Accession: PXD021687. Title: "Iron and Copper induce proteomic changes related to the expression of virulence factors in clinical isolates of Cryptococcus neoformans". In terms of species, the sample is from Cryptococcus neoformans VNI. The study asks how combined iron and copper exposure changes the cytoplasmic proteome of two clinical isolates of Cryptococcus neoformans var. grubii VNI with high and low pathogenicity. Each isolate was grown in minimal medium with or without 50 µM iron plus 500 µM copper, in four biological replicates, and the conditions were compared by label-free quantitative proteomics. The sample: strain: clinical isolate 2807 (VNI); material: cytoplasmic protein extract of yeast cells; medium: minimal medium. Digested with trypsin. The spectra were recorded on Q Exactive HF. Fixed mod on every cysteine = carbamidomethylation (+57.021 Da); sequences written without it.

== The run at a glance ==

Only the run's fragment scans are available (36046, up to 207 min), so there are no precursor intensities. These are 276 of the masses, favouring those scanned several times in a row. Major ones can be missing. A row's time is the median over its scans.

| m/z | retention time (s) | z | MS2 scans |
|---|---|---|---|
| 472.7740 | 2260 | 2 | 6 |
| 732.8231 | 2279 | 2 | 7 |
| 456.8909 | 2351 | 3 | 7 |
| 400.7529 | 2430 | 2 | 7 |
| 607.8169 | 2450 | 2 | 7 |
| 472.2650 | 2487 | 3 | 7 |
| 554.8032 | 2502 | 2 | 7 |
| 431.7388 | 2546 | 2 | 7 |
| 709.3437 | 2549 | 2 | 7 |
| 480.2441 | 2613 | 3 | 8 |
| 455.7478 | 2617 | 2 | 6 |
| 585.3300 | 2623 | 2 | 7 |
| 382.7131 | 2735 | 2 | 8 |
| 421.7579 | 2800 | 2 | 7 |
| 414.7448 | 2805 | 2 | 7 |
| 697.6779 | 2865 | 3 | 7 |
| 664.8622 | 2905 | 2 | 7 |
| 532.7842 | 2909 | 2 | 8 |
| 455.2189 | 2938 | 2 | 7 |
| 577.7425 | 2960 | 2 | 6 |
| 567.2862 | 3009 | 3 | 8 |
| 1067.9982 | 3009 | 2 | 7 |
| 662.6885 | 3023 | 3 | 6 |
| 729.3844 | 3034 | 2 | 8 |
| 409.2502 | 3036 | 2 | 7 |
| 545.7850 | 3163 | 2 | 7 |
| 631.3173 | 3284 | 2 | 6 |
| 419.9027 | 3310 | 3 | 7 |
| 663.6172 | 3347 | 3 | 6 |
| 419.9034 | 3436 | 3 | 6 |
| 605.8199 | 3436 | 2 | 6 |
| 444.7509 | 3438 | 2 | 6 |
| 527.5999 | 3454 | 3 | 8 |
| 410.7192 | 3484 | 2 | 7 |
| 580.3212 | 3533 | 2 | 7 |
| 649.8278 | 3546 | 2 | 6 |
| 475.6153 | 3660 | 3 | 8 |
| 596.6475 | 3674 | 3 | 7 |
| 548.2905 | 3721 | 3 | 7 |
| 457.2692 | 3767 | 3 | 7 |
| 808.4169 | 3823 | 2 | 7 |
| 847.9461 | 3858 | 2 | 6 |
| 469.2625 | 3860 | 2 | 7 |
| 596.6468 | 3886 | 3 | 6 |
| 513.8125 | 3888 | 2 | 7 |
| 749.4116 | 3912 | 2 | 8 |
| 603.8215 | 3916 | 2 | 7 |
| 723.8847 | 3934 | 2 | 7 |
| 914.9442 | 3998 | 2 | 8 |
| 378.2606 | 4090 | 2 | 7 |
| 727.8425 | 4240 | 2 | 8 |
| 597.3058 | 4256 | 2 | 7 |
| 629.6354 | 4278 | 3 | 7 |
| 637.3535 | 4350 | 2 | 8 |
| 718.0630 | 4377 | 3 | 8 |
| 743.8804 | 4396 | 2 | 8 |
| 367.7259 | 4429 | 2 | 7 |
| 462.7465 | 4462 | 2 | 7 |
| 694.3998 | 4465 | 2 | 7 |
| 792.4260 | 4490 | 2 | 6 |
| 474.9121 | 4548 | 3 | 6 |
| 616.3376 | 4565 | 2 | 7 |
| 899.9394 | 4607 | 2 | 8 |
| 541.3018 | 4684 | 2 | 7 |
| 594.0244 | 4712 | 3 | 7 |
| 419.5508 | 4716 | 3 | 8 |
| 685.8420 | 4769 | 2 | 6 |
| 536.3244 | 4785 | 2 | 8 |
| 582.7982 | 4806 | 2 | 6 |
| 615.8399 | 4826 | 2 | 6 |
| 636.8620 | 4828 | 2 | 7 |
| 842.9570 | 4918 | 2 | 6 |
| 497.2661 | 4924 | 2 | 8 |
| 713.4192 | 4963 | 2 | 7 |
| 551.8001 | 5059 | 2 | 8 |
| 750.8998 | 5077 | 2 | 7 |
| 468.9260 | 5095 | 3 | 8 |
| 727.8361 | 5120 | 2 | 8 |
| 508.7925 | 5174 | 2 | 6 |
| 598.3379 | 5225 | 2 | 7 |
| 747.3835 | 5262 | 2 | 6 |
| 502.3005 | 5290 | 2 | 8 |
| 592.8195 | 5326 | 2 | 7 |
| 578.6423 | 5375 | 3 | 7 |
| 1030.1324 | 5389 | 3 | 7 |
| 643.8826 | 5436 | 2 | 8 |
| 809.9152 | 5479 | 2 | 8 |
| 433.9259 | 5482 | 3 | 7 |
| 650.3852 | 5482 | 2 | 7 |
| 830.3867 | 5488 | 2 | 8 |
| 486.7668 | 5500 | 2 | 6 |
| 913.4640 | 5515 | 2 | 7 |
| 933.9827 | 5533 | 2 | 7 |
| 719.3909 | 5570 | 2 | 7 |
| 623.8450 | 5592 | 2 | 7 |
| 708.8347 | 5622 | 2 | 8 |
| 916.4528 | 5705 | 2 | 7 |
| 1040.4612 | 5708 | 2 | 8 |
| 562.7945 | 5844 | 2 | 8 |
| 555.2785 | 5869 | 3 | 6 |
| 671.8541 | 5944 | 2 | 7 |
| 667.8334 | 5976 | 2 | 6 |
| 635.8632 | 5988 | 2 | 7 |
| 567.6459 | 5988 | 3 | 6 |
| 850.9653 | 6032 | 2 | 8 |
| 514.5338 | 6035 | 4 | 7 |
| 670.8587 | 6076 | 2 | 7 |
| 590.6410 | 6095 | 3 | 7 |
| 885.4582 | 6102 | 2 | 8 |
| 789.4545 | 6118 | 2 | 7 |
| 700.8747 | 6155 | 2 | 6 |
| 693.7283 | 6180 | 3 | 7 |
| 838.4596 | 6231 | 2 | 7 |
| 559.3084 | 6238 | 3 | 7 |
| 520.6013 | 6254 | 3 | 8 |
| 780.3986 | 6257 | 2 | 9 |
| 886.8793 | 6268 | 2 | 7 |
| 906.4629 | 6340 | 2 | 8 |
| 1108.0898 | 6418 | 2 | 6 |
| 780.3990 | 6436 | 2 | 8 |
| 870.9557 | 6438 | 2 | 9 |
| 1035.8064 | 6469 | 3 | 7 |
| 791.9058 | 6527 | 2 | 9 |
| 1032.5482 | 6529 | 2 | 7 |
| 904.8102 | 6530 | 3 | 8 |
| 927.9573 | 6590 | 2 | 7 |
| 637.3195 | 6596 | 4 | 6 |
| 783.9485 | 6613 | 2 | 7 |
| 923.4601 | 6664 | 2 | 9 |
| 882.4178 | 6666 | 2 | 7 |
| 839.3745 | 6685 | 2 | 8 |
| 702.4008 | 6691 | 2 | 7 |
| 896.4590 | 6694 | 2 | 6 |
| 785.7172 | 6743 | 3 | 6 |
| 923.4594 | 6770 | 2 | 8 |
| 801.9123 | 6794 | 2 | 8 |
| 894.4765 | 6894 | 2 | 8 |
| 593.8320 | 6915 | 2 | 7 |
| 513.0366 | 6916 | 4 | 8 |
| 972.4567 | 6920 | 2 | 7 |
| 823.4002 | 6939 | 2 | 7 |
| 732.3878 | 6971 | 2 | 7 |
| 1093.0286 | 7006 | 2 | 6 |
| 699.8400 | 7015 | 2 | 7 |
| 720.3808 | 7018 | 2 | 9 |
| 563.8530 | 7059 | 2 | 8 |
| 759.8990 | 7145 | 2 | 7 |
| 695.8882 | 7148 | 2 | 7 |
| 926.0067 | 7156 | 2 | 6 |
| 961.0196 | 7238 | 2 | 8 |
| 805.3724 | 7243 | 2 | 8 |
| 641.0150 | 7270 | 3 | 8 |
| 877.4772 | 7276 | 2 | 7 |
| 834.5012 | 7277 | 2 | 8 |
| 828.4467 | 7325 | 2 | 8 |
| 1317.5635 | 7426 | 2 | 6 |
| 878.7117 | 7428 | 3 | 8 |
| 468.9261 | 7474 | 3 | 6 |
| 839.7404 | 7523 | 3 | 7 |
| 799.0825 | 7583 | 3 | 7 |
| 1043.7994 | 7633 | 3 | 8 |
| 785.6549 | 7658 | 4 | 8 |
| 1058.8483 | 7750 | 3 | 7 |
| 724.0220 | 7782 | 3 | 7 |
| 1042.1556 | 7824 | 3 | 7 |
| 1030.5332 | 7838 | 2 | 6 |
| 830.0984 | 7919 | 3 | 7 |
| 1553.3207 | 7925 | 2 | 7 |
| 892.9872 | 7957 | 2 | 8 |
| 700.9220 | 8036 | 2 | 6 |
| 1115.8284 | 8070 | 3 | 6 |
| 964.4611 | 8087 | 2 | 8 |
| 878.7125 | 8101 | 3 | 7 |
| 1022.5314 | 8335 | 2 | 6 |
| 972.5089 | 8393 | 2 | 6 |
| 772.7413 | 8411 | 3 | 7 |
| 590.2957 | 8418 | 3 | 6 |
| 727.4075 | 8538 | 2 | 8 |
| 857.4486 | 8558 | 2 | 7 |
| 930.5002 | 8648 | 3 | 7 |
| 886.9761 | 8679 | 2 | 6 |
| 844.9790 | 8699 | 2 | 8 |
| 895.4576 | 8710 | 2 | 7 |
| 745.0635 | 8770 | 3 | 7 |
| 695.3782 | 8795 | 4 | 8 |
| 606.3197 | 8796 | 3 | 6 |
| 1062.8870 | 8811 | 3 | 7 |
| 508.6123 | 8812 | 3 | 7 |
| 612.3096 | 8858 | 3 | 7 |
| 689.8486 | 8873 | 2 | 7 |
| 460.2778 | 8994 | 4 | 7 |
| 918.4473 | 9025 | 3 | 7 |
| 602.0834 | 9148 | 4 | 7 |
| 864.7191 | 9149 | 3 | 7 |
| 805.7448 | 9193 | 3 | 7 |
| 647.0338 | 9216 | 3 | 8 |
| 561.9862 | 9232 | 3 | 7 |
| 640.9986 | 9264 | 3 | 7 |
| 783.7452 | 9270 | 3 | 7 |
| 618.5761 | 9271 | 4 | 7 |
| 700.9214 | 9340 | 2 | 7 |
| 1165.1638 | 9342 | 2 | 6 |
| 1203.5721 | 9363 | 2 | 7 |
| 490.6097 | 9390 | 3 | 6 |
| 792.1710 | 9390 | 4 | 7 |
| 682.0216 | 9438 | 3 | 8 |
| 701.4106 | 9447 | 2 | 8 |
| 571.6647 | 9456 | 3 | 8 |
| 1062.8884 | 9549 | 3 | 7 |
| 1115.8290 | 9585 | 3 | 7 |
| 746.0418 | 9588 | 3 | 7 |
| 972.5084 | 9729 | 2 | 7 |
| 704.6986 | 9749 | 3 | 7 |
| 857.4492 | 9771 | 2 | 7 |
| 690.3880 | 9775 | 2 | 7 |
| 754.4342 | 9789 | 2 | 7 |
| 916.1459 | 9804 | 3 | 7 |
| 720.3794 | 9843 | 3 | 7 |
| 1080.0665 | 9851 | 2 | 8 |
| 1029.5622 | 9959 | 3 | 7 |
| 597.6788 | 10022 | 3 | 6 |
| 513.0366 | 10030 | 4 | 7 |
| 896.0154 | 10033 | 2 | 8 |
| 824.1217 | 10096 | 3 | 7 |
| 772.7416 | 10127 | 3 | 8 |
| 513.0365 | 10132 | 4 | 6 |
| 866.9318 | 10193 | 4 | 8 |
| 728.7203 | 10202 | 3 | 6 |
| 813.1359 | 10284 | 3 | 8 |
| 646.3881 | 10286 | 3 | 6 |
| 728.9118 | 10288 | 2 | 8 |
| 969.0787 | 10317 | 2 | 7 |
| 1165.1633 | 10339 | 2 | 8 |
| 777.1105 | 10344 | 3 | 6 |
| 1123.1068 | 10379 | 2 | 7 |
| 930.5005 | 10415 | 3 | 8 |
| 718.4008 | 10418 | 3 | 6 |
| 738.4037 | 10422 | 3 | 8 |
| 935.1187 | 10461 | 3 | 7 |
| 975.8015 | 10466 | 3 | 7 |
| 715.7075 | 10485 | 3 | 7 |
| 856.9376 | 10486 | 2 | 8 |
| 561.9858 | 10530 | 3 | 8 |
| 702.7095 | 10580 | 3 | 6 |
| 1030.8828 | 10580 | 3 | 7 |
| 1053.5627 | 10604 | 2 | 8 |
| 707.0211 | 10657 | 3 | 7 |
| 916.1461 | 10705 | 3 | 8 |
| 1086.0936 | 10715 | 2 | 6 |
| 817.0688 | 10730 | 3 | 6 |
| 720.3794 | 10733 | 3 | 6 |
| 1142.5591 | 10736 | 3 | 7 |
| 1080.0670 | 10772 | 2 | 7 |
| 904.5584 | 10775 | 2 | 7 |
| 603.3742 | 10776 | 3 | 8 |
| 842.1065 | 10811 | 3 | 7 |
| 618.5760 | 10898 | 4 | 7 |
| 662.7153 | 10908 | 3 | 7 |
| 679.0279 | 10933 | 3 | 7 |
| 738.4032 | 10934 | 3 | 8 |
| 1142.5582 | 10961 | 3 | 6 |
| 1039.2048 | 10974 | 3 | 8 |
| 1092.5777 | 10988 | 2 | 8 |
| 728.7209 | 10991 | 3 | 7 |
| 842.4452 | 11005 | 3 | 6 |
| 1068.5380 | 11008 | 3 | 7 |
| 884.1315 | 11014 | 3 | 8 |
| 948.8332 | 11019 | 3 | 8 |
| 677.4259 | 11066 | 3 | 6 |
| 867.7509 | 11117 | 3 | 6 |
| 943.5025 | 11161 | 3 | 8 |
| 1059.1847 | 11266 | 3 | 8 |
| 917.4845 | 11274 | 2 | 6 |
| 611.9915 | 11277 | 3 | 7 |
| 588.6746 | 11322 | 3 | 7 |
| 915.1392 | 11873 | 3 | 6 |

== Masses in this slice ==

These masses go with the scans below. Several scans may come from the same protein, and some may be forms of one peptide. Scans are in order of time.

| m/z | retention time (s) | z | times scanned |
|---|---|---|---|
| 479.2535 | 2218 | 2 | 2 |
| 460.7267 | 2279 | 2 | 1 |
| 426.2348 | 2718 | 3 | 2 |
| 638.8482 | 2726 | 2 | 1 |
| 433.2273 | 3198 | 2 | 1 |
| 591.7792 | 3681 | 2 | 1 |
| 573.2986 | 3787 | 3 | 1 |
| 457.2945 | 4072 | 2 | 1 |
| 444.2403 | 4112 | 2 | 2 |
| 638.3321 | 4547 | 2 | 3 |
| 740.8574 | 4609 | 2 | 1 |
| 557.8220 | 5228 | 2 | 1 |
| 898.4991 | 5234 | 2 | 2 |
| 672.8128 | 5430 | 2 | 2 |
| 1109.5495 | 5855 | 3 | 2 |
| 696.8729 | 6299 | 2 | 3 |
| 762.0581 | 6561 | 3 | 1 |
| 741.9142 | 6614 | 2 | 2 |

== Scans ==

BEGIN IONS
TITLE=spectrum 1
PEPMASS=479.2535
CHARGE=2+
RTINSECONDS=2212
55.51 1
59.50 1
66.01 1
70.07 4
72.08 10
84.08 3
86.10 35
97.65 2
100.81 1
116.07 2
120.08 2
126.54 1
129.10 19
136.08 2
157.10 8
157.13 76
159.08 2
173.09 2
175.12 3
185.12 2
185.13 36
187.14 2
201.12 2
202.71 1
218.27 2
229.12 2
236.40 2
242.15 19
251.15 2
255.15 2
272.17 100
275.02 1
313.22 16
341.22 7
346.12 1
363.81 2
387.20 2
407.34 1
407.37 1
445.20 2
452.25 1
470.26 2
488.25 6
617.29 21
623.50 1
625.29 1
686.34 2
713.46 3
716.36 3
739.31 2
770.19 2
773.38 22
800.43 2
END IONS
Call: ALGVETDPR - 0.99
Source protein: Glutamate synthase [NADH] (CNAG_04862, J9VXJ9)
Marked peaks: y1 (175.12), y2 (272.17), y3 (387.20), y4 (488.25), y5 (617.29), y6 (716.36), y7 (773.38), b2 (185.13), b3 (242.15), b4 (341.22), b5 (470.26), b7 (686.34), y2-NH3 (255.15), b5-H2O (452.25), a2 (157.13), a4 (313.22), internal GV-CO (129.10), internal GV (157.10), internal VE-CO (201.12), internal VE (229.12), internal ETD (346.12), internal VETD (445.20), Imm-P (70.07), Imm-V (72.08), Imm-L/I (86.10)

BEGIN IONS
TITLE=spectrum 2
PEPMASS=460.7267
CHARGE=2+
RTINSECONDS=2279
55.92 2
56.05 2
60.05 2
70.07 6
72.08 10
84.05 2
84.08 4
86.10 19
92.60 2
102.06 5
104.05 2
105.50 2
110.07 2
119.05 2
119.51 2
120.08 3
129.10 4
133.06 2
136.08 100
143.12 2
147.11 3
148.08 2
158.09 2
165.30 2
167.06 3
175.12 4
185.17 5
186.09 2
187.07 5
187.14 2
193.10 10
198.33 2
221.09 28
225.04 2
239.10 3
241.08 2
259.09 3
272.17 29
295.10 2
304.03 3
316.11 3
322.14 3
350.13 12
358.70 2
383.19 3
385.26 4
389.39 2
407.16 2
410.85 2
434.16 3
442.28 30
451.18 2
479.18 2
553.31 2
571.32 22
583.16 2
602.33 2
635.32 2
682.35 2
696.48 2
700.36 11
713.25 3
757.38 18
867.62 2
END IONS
Call: YGEEGLPR - 0.99
Source protein: Glutamate synthase [NADH] (CNAG_04862, J9VXJ9)
Marked peaks: y1 (175.12), y2 (272.17), y3 (385.26), y4 (442.28), y5 (571.32), y6 (700.36), y7 (757.38), b2 (221.09), b3 (350.13), b4 (479.18), y1-NH3 (158.09), y5-H2O (553.31), y6-H2O (682.35), a2 (193.10), a3 (322.14), a4 (451.18), internal GE (187.07), internal EE-H2O (241.08), internal EE (259.09), internal GEE (316.11), Imm-P (70.07), Imm-E-H2O (84.05), Imm-L/I (86.10), Imm-E (102.06), Imm-Y (136.08)

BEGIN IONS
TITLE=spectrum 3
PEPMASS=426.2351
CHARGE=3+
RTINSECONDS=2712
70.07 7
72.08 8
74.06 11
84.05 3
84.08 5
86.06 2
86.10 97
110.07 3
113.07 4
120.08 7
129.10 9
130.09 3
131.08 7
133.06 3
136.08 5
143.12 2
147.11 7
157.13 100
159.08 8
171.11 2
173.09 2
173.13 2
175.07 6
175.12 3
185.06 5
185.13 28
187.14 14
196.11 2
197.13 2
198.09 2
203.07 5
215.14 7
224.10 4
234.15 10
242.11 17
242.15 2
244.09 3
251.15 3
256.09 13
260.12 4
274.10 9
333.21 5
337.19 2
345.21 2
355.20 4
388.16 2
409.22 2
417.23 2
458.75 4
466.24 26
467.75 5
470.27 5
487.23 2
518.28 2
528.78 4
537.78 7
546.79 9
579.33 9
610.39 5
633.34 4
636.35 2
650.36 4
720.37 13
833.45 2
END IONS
Call: ALGTTLSYHVSK - 0.99
Source protein: Glutamate synthase [NADH] (CNAG_04862, J9VXJ9)
Marked peaks: y1 (147.11), y1 2+ (74.06), y2 (234.15), y3 (333.21), y4 (470.27), y5 (633.34), y6 (720.37), y7 (833.45), y7 2+ (417.23), y8 2+ (467.75), y9 2+ (518.28), y10 2+ (546.79), b2 (185.13), b3 (242.15), y1-H2O (129.10), y1-NH3 (130.09), y8-H2O 2+ (458.75), y10-H2O 2+ (537.78), a2 (157.13), internal GT-CO (131.08), internal LG-CO (143.12), internal GT (159.08), internal LG (171.11), internal TL-CO (187.14), internal TL-H2O (197.13), internal TL (215.14), internal GTT-H2O (242.11), internal GTT (260.12), internal SYH (388.16), internal SYHV (487.23), Imm-V (72.08), Imm-K-NH3 (84.08), Imm-L/I (86.10), Imm-H (110.07), Imm-Y (136.08)

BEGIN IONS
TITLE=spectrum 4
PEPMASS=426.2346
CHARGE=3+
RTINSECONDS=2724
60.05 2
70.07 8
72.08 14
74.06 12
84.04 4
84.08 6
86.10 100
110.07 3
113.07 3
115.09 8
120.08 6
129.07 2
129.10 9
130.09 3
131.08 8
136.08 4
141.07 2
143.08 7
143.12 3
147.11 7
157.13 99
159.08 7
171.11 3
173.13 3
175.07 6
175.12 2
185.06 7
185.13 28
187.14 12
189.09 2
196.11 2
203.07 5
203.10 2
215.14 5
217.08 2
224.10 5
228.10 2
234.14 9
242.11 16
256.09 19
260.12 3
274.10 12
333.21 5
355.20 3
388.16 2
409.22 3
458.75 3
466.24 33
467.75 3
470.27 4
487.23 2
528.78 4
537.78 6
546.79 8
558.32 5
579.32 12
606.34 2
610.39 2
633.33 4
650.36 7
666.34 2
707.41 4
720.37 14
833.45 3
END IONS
The same precursor as scan 3 and at about the same time. Recurring here: that scan's y2, y3, y4, y5, y6, y7, y8 2+ and y10 2+.
Call: ALGTTLSYHVSK - 0.99
Source protein: Glutamate synthase [NADH] (CNAG_04862, J9VXJ9)
Marked peaks: y1 (147.11), y1 2+ (74.06), y2 (234.14), y3 (333.21), y4 (470.27), y5 (633.33), y6 (720.37), y7 (833.45), y8 2+ (467.75), y10 2+ (546.79), b2 (185.13), y1-H2O (129.10), y1-NH3 (130.09), y8-H2O 2+ (458.75), y10-H2O 2+ (537.78), a2 (157.13), internal GT-CO (131.08), internal GT-H2O (141.07), internal LG-CO (143.12), internal GT (159.08), internal LG (171.11), internal TL-CO (187.14), internal TT (203.10), internal TL (215.14), internal GTT-H2O (242.11), internal GTT (260.12), internal SYH (388.16), internal SYHV (487.23), Imm-S (60.05), Imm-V (72.08), Imm-K-NH3 (84.08), Imm-L/I (86.10), Imm-H (110.07), Imm-Y (136.08)

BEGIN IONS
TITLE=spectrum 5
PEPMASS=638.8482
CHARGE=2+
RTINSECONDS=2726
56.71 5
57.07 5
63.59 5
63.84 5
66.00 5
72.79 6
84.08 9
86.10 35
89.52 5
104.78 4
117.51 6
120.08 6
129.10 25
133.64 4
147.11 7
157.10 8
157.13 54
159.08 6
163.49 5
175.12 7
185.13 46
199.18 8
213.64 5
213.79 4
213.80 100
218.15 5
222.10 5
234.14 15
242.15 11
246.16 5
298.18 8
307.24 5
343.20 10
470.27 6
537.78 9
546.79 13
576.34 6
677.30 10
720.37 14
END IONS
Same neutral mass as scan 4, at another charge and at about the same time. Shared peaks include scan 4's b2, y1, y2, y4, y6 and y10 2+.
Call: ALGTTLSYHVSK - 0.99
Source protein: Glutamate synthase [NADH] (CNAG_04862, J9VXJ9)
Marked peaks: y1 (147.11), y2 (234.14), y4 (470.27), y6 (720.37), y10 2+ (546.79), b2 (185.13), b3 (242.15), b4 (343.20), y1-H2O (129.10), y10-H2O 2+ (537.78), a2 (157.13), internal GT (159.08), Imm-K-NH3 (84.08), Imm-L/I (86.10)

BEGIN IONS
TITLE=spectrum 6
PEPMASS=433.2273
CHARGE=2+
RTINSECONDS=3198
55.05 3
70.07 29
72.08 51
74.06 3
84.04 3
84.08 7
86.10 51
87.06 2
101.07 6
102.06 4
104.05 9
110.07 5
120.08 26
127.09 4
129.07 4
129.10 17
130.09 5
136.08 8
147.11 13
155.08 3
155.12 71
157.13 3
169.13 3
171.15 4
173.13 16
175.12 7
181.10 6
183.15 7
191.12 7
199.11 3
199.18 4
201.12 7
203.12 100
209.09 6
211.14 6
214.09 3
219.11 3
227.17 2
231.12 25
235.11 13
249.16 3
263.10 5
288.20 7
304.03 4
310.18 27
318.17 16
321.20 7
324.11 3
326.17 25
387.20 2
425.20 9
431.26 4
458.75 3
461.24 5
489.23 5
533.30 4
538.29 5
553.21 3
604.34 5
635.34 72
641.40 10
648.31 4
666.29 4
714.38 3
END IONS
Call: VMPLDYK - 0.99
Source protein: Glutamate synthase [NADH] (CNAG_04862, J9VXJ9)
Marked peaks: y1 (147.11), y2 (310.18), y3 (425.20), y4 (538.29), y5 (635.34), y5 2+ (318.17), b2 (231.12), y1-H2O (129.10), y1-NH3 (130.09), a2 (203.12), internal PL-CO (183.15), internal PL (211.14), internal PLD (326.17), internal PLDY (489.23), Imm-P (70.07), Imm-V (72.08), Imm-K-NH3 (84.08), Imm-L/I (86.10), Imm-M (104.05), Imm-Y (136.08)

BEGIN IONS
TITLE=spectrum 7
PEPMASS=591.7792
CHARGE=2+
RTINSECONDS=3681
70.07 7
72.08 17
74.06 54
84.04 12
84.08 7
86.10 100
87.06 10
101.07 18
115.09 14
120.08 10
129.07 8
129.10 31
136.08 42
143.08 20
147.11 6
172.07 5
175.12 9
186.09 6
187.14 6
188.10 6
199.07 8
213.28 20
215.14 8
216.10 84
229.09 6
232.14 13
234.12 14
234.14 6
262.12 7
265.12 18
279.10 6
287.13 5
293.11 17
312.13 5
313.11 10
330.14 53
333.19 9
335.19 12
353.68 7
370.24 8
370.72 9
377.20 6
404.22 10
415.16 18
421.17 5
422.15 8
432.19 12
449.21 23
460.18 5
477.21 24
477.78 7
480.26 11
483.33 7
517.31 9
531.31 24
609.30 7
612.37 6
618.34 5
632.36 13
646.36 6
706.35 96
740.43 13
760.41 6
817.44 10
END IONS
Call: TNNFPEFTGR - 0.99
Source protein: Glutamate synthase [NADH] (CNAG_04862, J9VXJ9)
Marked peaks: y1 (175.12), y2 (232.14), y3 (333.19), y4 (480.26), y5 (609.30), y6 (706.35), y6 2+ (353.68), b2 (216.10), b3 (330.14), b4 (477.21), b2-NH3 (199.07), b3-H2O (312.13), b3-NH3 (313.11), b4-NH3 (460.18), a1 (74.06), a2 (188.10), a4 (449.21), internal NN (229.09), internal NF-CO (234.12), internal NF (262.12), Imm-P (70.07), Imm-E-H2O (84.04), Imm-N (87.06), Imm-F (120.08)
Probable co-eluting peptide: AAKVLEQLTGQTPVTSK, charge 3, m/z 591.00; its peaks: b2 (143.08), y1 (147.11), y2 (234.14), y3 (335.19), b4 (370.24), b5 (483.33), y5 (531.31), b6 (612.37), y6 (632.36), b7 (740.43), y8 (817.44)

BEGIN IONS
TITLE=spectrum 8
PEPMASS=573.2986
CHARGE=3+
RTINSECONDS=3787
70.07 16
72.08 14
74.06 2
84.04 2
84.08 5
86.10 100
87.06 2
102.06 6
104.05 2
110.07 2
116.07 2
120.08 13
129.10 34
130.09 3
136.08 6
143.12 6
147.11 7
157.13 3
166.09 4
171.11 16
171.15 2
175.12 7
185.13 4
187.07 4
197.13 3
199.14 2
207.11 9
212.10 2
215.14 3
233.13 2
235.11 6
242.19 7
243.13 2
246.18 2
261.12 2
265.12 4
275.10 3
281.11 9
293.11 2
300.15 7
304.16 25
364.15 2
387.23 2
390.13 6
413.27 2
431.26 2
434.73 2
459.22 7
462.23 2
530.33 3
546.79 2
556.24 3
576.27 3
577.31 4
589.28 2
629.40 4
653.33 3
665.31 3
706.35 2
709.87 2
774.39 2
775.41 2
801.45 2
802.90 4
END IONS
Call: unassigned

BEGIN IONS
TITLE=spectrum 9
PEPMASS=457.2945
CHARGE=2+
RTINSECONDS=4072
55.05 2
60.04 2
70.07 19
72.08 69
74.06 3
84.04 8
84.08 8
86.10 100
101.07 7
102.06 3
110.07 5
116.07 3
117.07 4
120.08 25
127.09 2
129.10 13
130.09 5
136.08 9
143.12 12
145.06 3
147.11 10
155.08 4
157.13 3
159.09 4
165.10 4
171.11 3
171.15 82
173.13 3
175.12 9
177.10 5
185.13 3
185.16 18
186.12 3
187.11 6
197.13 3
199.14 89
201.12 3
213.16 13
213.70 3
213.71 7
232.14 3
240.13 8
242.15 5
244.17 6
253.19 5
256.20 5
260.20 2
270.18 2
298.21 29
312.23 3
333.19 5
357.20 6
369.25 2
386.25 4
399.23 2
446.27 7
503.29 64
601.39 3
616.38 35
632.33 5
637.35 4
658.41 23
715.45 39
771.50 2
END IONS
Call: VVVLGLTGR - 0.99
Source protein: Glutamate synthase [NADH] (CNAG_04862, J9VXJ9)
Marked peaks: y1 (175.12), y2 (232.14), y3 (333.19), y4 (446.27), y5 (503.29), y6 (616.38), y7 (715.45), b2 (199.14), b3 (298.21), a2 (171.15), internal LG-CO (143.12), internal LG (171.11), internal VL-CO (185.16), internal VL (213.16), internal VLG (270.18), internal VVL (312.23), internal VVLG (369.25), Imm-V (72.08), Imm-T (74.06), Imm-L/I (86.10)

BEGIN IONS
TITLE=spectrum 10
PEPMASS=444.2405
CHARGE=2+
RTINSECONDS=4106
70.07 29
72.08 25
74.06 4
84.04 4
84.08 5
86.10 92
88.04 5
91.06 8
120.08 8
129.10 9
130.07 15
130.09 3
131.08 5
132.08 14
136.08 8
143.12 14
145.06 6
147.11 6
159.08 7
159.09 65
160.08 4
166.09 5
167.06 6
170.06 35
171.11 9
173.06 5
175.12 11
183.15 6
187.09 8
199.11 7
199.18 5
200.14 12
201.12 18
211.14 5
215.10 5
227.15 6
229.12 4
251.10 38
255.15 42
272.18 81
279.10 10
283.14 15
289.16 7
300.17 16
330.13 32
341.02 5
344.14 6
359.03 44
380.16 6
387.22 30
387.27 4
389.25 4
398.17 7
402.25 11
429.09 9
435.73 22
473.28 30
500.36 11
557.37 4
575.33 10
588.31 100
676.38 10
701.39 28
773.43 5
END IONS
Call: WLDALNR - 0.99
Source protein: Glutamate synthase [NADH] (CNAG_04862, J9VXJ9)
Marked peaks: y1 (175.12), y2 (289.16), y3 (402.25), y4 (473.28), y5 (588.31), y6 (701.39), b2 (300.17), a2 (272.18), p-NH3 2+ (435.73), internal LD-CO (201.12), internal LD (229.12), Imm-L/I (86.10), Imm-D (88.04), Imm-W (159.09)
Probable co-eluting peptide: IPTWITR, charge 2, m/z 443.76; its peaks: b2 (211.14), y3 (389.25), y4 (575.33), y5 (676.38), y6 (773.43)

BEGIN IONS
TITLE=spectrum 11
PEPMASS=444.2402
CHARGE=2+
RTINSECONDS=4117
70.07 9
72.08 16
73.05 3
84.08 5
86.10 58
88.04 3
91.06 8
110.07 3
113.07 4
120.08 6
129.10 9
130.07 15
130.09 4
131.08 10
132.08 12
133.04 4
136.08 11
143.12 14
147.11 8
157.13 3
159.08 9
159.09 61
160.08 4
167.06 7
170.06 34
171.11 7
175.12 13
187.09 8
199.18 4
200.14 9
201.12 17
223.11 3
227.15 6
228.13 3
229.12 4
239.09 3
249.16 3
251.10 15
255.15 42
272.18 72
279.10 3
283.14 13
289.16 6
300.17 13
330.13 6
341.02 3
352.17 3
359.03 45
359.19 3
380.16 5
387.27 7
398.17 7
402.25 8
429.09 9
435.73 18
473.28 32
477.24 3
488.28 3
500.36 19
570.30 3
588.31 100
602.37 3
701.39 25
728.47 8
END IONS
Same precursor as scan 10 and at about the same time. Shared peaks include that scan's b2, y1, y2, y3, y4, y5 and y6.
Call: WLDALNR - 0.99
Source protein: Glutamate synthase [NADH] (CNAG_04862, J9VXJ9)
Marked peaks: y1 (175.12), y2 (289.16), y3 (402.25), y4 (473.28), y5 (588.31), y6 (701.39), b2 (300.17), y5-H2O (570.30), a2 (272.18), p-NH3 2+ (435.73), internal LD-CO (201.12), internal LN (228.13), internal LD (229.12), Imm-L/I (86.10), Imm-D (88.04), Imm-W (159.09)

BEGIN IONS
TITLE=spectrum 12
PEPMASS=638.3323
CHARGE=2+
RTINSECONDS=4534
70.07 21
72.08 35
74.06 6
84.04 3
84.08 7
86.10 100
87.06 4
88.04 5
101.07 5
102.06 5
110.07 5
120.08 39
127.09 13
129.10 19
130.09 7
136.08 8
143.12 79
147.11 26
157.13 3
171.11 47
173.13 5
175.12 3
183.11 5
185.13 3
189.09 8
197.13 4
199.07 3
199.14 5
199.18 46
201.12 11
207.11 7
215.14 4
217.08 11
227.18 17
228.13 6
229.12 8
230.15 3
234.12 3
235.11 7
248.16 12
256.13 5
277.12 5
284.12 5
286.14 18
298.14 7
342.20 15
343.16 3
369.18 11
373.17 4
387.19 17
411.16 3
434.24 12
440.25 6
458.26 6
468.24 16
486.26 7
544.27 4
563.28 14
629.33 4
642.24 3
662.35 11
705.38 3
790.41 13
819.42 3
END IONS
Call: GLDTVQVEWTK - 0.99
Source protein: Glutamate synthase [NADH] (CNAG_04862, J9VXJ9)
Marked peaks: y1 (147.11), y2 (248.16), y3 (434.24), y4 (563.28), y5 (662.35), y6 (790.41), b2 (171.11), b3 (286.14), b4 (387.19), b5 (486.26), y1-H2O (129.10), y1-NH3 (130.09), y2-H2O (230.15), y9-H2O 2+ (544.27), b4-H2O (369.18), b5-H2O (468.24), a2 (143.12), a5 (458.26), p-H2O 2+ (629.33), internal TV-CO (173.13), internal TV-H2O (183.11), internal DT-CO (189.09), internal DT-H2O (199.07), internal TV (201.12), internal DT (217.08), internal VQ (228.13), internal LD (229.12), Imm-V (72.08), Imm-T (74.06), Imm-E-H2O (84.04), Imm-K-NH3 (84.08), Imm-L/I (86.10), Imm-D (88.04), Imm-Q (101.07), Imm-E (102.06)

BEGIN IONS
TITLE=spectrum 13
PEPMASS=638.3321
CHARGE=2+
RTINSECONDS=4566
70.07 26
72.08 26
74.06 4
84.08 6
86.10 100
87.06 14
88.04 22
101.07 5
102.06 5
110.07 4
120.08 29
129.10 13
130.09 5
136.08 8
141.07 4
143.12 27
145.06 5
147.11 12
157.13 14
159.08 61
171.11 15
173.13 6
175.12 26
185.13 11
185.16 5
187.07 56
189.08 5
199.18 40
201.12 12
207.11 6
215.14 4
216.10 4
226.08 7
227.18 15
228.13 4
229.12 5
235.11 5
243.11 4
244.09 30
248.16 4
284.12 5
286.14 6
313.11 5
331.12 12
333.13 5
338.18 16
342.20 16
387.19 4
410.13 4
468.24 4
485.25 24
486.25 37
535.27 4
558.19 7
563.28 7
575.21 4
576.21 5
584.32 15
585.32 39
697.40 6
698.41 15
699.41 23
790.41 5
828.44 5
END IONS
The same precursor as scan 12. Shared peaks include scan 12's b2, b3, b4, b5, y1, y2, y4 and y6.
Call: GLDTVQVEWTK - 0.99
Source protein: Glutamate synthase [NADH] (CNAG_04862, J9VXJ9)
Marked peaks: y1 (147.11), y2 (248.16), y4 (563.28), y6 (790.41), b2 (171.11), b3 (286.14), b4 (387.19), b5 (486.25), y1-H2O (129.10), y1-NH3 (130.09), b5-H2O (468.24), a2 (143.12), Imm-V (72.08), Imm-T (74.06), Imm-K-NH3 (84.08), Imm-L/I (86.10), Imm-D (88.04), Imm-Q (101.07), Imm-E (102.06)

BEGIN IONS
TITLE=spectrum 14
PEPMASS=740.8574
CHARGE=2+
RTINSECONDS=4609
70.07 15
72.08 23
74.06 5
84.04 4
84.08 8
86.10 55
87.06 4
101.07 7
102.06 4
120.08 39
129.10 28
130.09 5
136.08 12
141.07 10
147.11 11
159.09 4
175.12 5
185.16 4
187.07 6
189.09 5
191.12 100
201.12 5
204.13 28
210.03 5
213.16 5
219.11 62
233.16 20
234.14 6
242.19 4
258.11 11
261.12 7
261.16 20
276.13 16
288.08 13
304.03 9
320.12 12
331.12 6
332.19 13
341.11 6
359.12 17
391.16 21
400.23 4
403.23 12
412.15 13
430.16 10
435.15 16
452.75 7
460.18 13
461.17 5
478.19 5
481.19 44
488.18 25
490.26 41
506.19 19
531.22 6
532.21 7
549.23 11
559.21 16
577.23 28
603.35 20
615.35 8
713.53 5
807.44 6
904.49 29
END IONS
Call: AFGDDAPGFISAQGK - 0.99
Source protein: Glutamate synthase [NADH] (CNAG_04862, J9VXJ9)
Marked peaks: y1 (147.11), y2 (204.13), y3 (332.19), y4 (403.23), y5 (490.26), y6 (603.35), y8 (807.44), y9 (904.49), y9 2+ (452.75), b2 (219.11), b3 (276.13), b4 (391.16), b5 (506.19), b6 (577.23), y1-H2O (129.10), y1-NH3 (130.09), b5-H2O (488.18), b6-H2O (559.21), a2 (191.12), a5 (478.19), a6 (549.23), internal DA (187.07), internal IS (201.12), internal FI-CO (233.16), internal FI (261.16), internal GDD (288.08), internal FGD (320.12), internal GDDA (359.12), internal FGDD (435.15), Imm-P (70.07), Imm-Q-NH3 (84.04), Imm-K-NH3 (84.08), Imm-L/I (86.10), Imm-Q (101.07), Imm-F (120.08)

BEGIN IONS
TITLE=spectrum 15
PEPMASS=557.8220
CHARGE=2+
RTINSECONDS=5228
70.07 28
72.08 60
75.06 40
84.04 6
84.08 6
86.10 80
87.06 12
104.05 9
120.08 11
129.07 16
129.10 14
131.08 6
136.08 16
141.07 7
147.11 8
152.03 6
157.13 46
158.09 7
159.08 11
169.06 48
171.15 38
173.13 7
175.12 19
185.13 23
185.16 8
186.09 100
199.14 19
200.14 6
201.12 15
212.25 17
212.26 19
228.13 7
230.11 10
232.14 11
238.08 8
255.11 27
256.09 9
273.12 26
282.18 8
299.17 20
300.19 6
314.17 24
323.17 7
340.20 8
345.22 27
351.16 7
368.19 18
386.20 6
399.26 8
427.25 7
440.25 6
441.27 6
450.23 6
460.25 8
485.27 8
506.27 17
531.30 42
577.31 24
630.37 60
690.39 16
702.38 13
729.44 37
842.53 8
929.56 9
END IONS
Call: GQSLVVWGIR - 0.99
Source protein: Glutamate synthase [NADH] (CNAG_04862, J9VXJ9)
Marked peaks: y1 (175.12), y3 (345.22), y4 (531.30), y5 (630.37), y6 (729.44), y7 (842.53), y8 (929.56), b2 (186.09), b3 (273.12), b4 (386.20), b5 (485.27), b2-NH3 (169.06), b3-H2O (255.11), b3-NH3 (256.09), b4-H2O (368.19), a2 (158.09), internal VV-CO (171.15), internal SL-CO (173.13), internal VV (199.14), internal SL (201.12), internal SLV-H2O (282.18), internal SLV (300.19), internal SLVV (399.26), Imm-V (72.08), Imm-Q-NH3 (84.04), Imm-L/I (86.10)

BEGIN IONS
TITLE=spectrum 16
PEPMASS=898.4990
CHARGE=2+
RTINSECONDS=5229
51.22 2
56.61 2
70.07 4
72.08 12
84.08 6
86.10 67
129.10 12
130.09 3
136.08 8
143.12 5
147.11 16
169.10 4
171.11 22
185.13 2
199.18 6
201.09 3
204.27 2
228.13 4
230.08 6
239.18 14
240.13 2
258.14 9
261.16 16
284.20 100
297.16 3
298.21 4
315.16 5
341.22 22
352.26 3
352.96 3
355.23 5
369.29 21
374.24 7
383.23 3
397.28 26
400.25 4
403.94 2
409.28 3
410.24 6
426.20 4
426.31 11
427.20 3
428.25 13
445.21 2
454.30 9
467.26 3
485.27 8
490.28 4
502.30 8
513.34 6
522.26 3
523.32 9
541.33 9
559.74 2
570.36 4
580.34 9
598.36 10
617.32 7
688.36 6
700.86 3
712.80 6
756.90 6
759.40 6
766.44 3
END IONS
Call: VAIIGSGPAGLTAADQLNK - 0.99
Source protein: Glutamate synthase [NADH] (CNAG_04862, J9VXJ9)
Marked peaks: y1 (147.11), y2 (261.16), y3 (374.24), y4 (502.30), y5 (617.32), y6 (688.36), y7 (759.40), y16 2+ (756.90), b2 (171.11), b3 (284.20), b4 (397.28), b5 (454.30), b6 (541.33), b7 (598.36), b9 (766.44), y1-H2O (129.10), y1-NH3 (130.09), y4-NH3 (485.27), b6-H2O (523.32), b7-H2O (580.34), a2 (143.12), a4 (369.29), a5 (426.31), a6 (513.34), a7 (570.36), internal PA (169.10), internal AI (185.13), internal LN (228.13), internal IGS-H2O (240.13), internal IGS (258.14), internal AII (298.21), internal IGSG (315.16), internal AIIG (355.23), Imm-P (70.07), Imm-V (72.08), Imm-K-NH3 (84.08), Imm-L/I (86.10)

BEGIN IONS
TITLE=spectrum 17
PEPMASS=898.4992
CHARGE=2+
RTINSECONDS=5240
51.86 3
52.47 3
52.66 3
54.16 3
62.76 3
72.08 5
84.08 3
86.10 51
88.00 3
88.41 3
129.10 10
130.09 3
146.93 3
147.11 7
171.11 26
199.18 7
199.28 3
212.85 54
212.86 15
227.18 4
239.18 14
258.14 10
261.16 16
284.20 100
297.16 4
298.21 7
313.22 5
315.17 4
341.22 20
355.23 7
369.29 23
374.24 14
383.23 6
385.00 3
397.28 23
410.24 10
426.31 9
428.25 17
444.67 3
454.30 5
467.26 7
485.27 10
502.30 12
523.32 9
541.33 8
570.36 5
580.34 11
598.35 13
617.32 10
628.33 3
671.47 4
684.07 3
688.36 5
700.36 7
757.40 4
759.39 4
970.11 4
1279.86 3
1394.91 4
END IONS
The same precursor as scan 16 and at about the same time. Recurring here: that scan's b7, y1, y2, y3, y4, y5, y6 and y7.
Call: VAIIGSGPAGLTAADQLNK - 0.99
Source protein: Glutamate synthase [NADH] (CNAG_04862, J9VXJ9)
Marked peaks: y1 (147.11), y2 (261.16), y3 (374.24), y4 (502.30), y5 (617.32), y6 (688.36), y7 (759.39), y13 2+ (628.33), y15 2+ (700.36), b2 (171.11), b3 (284.20), b4 (397.28), b5 (454.30), b6 (541.33), b7 (598.35), y1-H2O (129.10), y1-NH3 (130.09), y4-NH3 (485.27), b6-H2O (523.32), b7-H2O (580.34), a4 (369.29), a5 (426.31), a7 (570.36), internal II-CO (199.18), internal II (227.18), internal IGS (258.14), internal AII (298.21), internal IGSG (315.17), internal AIIG (355.23), Imm-V (72.08), Imm-K-NH3 (84.08), Imm-L/I (86.10)

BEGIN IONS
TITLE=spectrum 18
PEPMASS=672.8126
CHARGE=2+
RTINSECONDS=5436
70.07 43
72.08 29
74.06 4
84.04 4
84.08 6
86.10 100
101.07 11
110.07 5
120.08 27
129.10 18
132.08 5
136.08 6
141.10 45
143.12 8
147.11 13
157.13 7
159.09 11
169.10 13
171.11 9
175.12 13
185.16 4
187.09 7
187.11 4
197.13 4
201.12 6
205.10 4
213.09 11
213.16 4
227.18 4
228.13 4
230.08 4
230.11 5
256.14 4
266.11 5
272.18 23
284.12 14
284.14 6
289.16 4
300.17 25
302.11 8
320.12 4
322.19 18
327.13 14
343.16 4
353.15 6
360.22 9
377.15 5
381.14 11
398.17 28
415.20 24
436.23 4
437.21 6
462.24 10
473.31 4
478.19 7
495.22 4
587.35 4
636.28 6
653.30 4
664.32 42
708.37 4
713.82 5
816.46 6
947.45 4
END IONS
Call: APDNPWPMFNR - 0.99
Source protein: Glutamate synthase [NADH] (CNAG_04862, J9VXJ9)
Marked peaks: y1 (175.12), y2 (289.16), y3 (436.23), y5 (664.32), y7 (947.45), b2 (169.10), b3 (284.12), b4 (398.17), b5 (495.22), b3-H2O (266.11), b4-NH3 (381.14), b5-NH3 (478.19), a2 (141.10), internal PDN (327.13), Imm-P (70.07), Imm-F (120.08), Imm-W (159.09)
Probable co-eluting peptide: IWDLTQNINVK, charge 2, m/z 672.37; its peaks: y1 (147.11), b2 (300.17), y3 (360.22), b3 (415.20), y4 (473.31), y5 (587.35), y7 (816.46)

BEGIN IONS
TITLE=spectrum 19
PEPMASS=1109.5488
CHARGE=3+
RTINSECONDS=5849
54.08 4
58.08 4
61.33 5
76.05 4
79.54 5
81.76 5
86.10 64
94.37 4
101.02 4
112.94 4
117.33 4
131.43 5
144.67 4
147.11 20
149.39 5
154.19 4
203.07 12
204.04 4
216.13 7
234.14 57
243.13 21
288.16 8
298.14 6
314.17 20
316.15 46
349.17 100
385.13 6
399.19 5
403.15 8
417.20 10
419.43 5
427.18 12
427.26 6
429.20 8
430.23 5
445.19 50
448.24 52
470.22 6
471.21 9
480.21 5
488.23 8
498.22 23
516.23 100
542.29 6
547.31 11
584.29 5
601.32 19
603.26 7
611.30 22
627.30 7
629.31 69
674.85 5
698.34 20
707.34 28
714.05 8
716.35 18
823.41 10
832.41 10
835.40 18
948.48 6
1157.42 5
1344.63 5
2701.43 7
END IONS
Call: no reliable match

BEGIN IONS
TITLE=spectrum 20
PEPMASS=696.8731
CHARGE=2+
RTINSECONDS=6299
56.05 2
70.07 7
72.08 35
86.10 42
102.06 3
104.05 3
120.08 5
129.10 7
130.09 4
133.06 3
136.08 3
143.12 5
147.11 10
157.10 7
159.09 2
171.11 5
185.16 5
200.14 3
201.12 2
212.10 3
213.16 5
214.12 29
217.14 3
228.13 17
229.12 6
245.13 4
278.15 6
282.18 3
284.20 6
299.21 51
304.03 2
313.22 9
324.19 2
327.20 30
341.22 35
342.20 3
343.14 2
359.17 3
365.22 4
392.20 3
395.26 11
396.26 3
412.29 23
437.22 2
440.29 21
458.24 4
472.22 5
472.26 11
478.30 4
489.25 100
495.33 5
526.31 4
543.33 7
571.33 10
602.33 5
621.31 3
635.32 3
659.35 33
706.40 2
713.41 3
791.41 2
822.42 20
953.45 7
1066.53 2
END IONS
Call: VGGLLMYGIPNMK - 0.99
Source protein: Glutamate synthase [NADH] (CNAG_04862, J9VXJ9)
Marked peaks: y1 (147.11), y2 (278.15), y3 (392.20), y4 (489.25), y5 (602.33), y6 (659.35), y7 (822.42), y8 (953.45), y9 (1066.53), b2 (157.10), b3 (214.12), b4 (327.20), b5 (440.29), b6 (571.33), b8 (791.41), y1-NH3 (130.09), y4-NH3 (472.22), a2 (129.10), a4 (299.21), a5 (412.29), a6 (543.33), internal GL-CO (143.12), internal GL (171.11), internal PN (212.10), internal LM-CO (217.14), internal GGL (228.13), internal LM (245.13), internal GLL (284.20), internal GGLL (341.22), internal PNM (343.14), Imm-P (70.07), Imm-V (72.08), Imm-L/I (86.10), Imm-M (104.05), Imm-Y (136.08)

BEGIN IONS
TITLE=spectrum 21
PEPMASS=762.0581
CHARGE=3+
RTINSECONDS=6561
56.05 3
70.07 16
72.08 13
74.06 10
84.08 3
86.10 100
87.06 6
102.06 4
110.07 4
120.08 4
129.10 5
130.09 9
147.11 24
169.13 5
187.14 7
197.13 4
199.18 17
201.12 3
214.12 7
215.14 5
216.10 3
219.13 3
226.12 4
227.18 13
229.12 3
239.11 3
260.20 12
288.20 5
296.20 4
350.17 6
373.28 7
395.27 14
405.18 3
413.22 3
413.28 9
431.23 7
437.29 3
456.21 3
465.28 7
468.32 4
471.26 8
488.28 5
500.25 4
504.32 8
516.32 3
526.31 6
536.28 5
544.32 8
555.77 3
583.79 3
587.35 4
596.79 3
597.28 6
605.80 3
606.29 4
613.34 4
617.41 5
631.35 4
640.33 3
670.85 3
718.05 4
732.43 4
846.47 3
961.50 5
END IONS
Call: VNMSTIELGPVSDPQEVAELR - 0.90
Source protein: Glutamate synthase [NADH] (CNAG_04862, J9VXJ9)
Marked peaks: y2 (288.20), y4 (488.28), y5 (587.35), y8 2+ (471.26), b2 (214.12), y18-H2O 2+ (961.50), Imm-P (70.07), Imm-V (72.08), Imm-T (74.06), Imm-L/I (86.10), Imm-N (87.06), Imm-E (102.06)

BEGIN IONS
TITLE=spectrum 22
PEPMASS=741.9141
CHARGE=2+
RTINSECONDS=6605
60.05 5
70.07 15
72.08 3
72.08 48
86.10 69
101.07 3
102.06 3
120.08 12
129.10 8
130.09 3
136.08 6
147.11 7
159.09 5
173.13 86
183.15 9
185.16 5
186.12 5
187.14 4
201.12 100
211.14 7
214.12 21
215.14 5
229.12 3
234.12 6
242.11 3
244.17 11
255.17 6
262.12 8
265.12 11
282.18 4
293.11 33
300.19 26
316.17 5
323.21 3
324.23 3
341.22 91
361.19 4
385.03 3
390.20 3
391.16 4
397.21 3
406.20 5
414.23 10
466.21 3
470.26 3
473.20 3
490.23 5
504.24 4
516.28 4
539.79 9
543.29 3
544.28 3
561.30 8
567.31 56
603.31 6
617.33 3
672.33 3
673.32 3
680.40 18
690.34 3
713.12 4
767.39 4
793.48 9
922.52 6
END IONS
Call: SIVNFELLPEPPK - 0.99
Source protein: Glutamate synthase [NADH] (CNAG_04862, J9VXJ9)
Marked peaks: y1 (147.11), y2 (244.17), y3 (341.22), y4 (470.26), y5 (567.31), y6 (680.40), y7 (793.48), y8 (922.52), b2 (201.12), b3 (300.19), b4 (414.23), b5 (561.30), b6 (690.34), y1-H2O (129.10), y1-NH3 (130.09), y3-H2O (323.21), b3-H2O (282.18), b4-NH3 (397.21), b5-H2O (543.29), b5-NH3 (544.28), b6-H2O (672.33), b6-NH3 (673.32), a1 (60.05), a2 (173.13), internal LP-CO (183.15), internal VN-CO (186.12), internal LP (211.14), internal VN (214.12), internal NF-CO (234.12), internal NF (262.12), internal LLP (324.23), internal VNF (361.19), internal FEL (390.20), internal NFE (391.16), internal VNFE (490.23), internal NFEL (504.24), Imm-P (70.07), Imm-V (72.08), Imm-L/I (86.10), Imm-E (102.06), Imm-F (120.08)

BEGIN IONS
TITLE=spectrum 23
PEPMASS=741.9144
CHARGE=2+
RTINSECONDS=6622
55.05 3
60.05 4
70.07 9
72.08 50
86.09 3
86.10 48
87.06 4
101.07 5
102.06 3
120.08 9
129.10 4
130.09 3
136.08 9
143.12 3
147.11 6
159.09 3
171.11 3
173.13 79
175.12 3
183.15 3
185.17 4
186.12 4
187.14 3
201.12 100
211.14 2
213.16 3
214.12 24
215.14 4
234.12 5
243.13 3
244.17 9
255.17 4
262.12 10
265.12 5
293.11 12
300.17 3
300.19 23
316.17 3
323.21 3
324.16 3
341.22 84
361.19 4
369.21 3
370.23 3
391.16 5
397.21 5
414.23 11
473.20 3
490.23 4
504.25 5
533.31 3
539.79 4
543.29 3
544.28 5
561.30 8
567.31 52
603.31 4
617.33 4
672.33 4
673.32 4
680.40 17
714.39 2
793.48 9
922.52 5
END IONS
Same precursor as scan 22 and at about the same time. Shared peaks include scan 22's b5, y1, y2, y3, y5, y6, y7 and y8.
Call: SIVNFELLPEPPK - 0.99
Source protein: Glutamate synthase [NADH] (CNAG_04862, J9VXJ9)
Marked peaks: y1 (147.11), y2 (244.17), y3 (341.22), y5 (567.31), y6 (680.40), y7 (793.48), y8 (922.52), b2 (201.12), b3 (300.19), b4 (414.23), b5 (561.30), y1-H2O (129.10), y1-NH3 (130.09), y3-H2O (323.21), b4-NH3 (397.21), b5-H2O (543.29), b5-NH3 (544.28), b6-H2O (672.33), b6-NH3 (673.32), a1 (60.05), a2 (173.13), a5 (533.31), internal LP-CO (183.15), internal IV-CO (185.17), internal VN-CO (186.12), internal LP (211.14), internal IV (213.16), internal VN (214.12), internal EL-CO (215.14), internal NF-CO (234.12), internal EL (243.13), internal NF (262.12), internal PEP (324.16), internal VNF (361.19), internal NFE (391.16), internal VNFE (490.23), internal NFEL (504.25), Imm-P (70.07), Imm-V (72.08), Imm-L/I (86.10), Imm-N (87.06), Imm-E (102.06), Imm-F (120.08)

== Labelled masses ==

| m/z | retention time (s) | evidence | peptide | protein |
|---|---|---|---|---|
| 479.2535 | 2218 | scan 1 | ALGVETDPR | Glutamate synthase [NADH] (J9VXJ9) |
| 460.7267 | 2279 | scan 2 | YGEEGLPR | Glutamate synthase [NADH] (J9VXJ9) |
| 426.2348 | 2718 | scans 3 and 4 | ALGTTLSYHVSK | Glutamate synthase [NADH] (J9VXJ9) |
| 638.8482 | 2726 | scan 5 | ALGTTLSYHVSK | Glutamate synthase [NADH] (J9VXJ9) |
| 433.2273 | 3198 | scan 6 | VMPLDYK | Glutamate synthase [NADH] (J9VXJ9) |
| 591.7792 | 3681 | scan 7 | TNNFPEFTGR | Glutamate synthase [NADH] (J9VXJ9) |
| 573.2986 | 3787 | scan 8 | unknown | - |
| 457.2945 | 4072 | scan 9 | VVVLGLTGR | Glutamate synthase [NADH] (J9VXJ9) |
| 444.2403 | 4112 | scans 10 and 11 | WLDALNR | Glutamate synthase [NADH] (J9VXJ9) |
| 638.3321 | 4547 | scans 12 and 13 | GLDTVQVEWTK | Glutamate synthase [NADH] (J9VXJ9) |
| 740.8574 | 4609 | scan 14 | AFGDDAPGFISAQGK | Glutamate synthase [NADH] (J9VXJ9) |
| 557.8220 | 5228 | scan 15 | GQSLVVWGIR | Glutamate synthase [NADH] (J9VXJ9) |
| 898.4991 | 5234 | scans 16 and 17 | VAIIGSGPAGLTAADQLNK | Glutamate synthase [NADH] (J9VXJ9) |
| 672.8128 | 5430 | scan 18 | APDNPWPMFNR | Glutamate synthase [NADH] (J9VXJ9) |
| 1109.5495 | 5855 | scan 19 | unknown | - |
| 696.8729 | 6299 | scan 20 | VGGLLMYGIPNMK | Glutamate synthase [NADH] (J9VXJ9) |
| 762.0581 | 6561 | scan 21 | VNMSTIELGPVSDPQEVAELR | Glutamate synthase [NADH] (J9VXJ9) |
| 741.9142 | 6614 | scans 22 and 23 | SIVNFELLPEPPK | Glutamate synthase [NADH] (J9VXJ9) |

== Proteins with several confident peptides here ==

- Scans 1, 2, 3, 4, 5, 6, 7, 9, 10, 11, 12, 13, 14, 15, 16, 17, 18, 20, 21, 22 and 23: 15 peptides of Glutamate synthase [NADH] (CNAG_04862, J9VXJ9). These scans cover residues 1288-1299, 1301-1308, 1420-1428, 1452-1472, 1504-1510, 1679-1685, 1689-1698, 1749-1767, 1781-1793, 1874-1888, 1913-1925, 1928-1938, 1977-1987, 2025-2033 and 2059-2068 of its 2135 residues.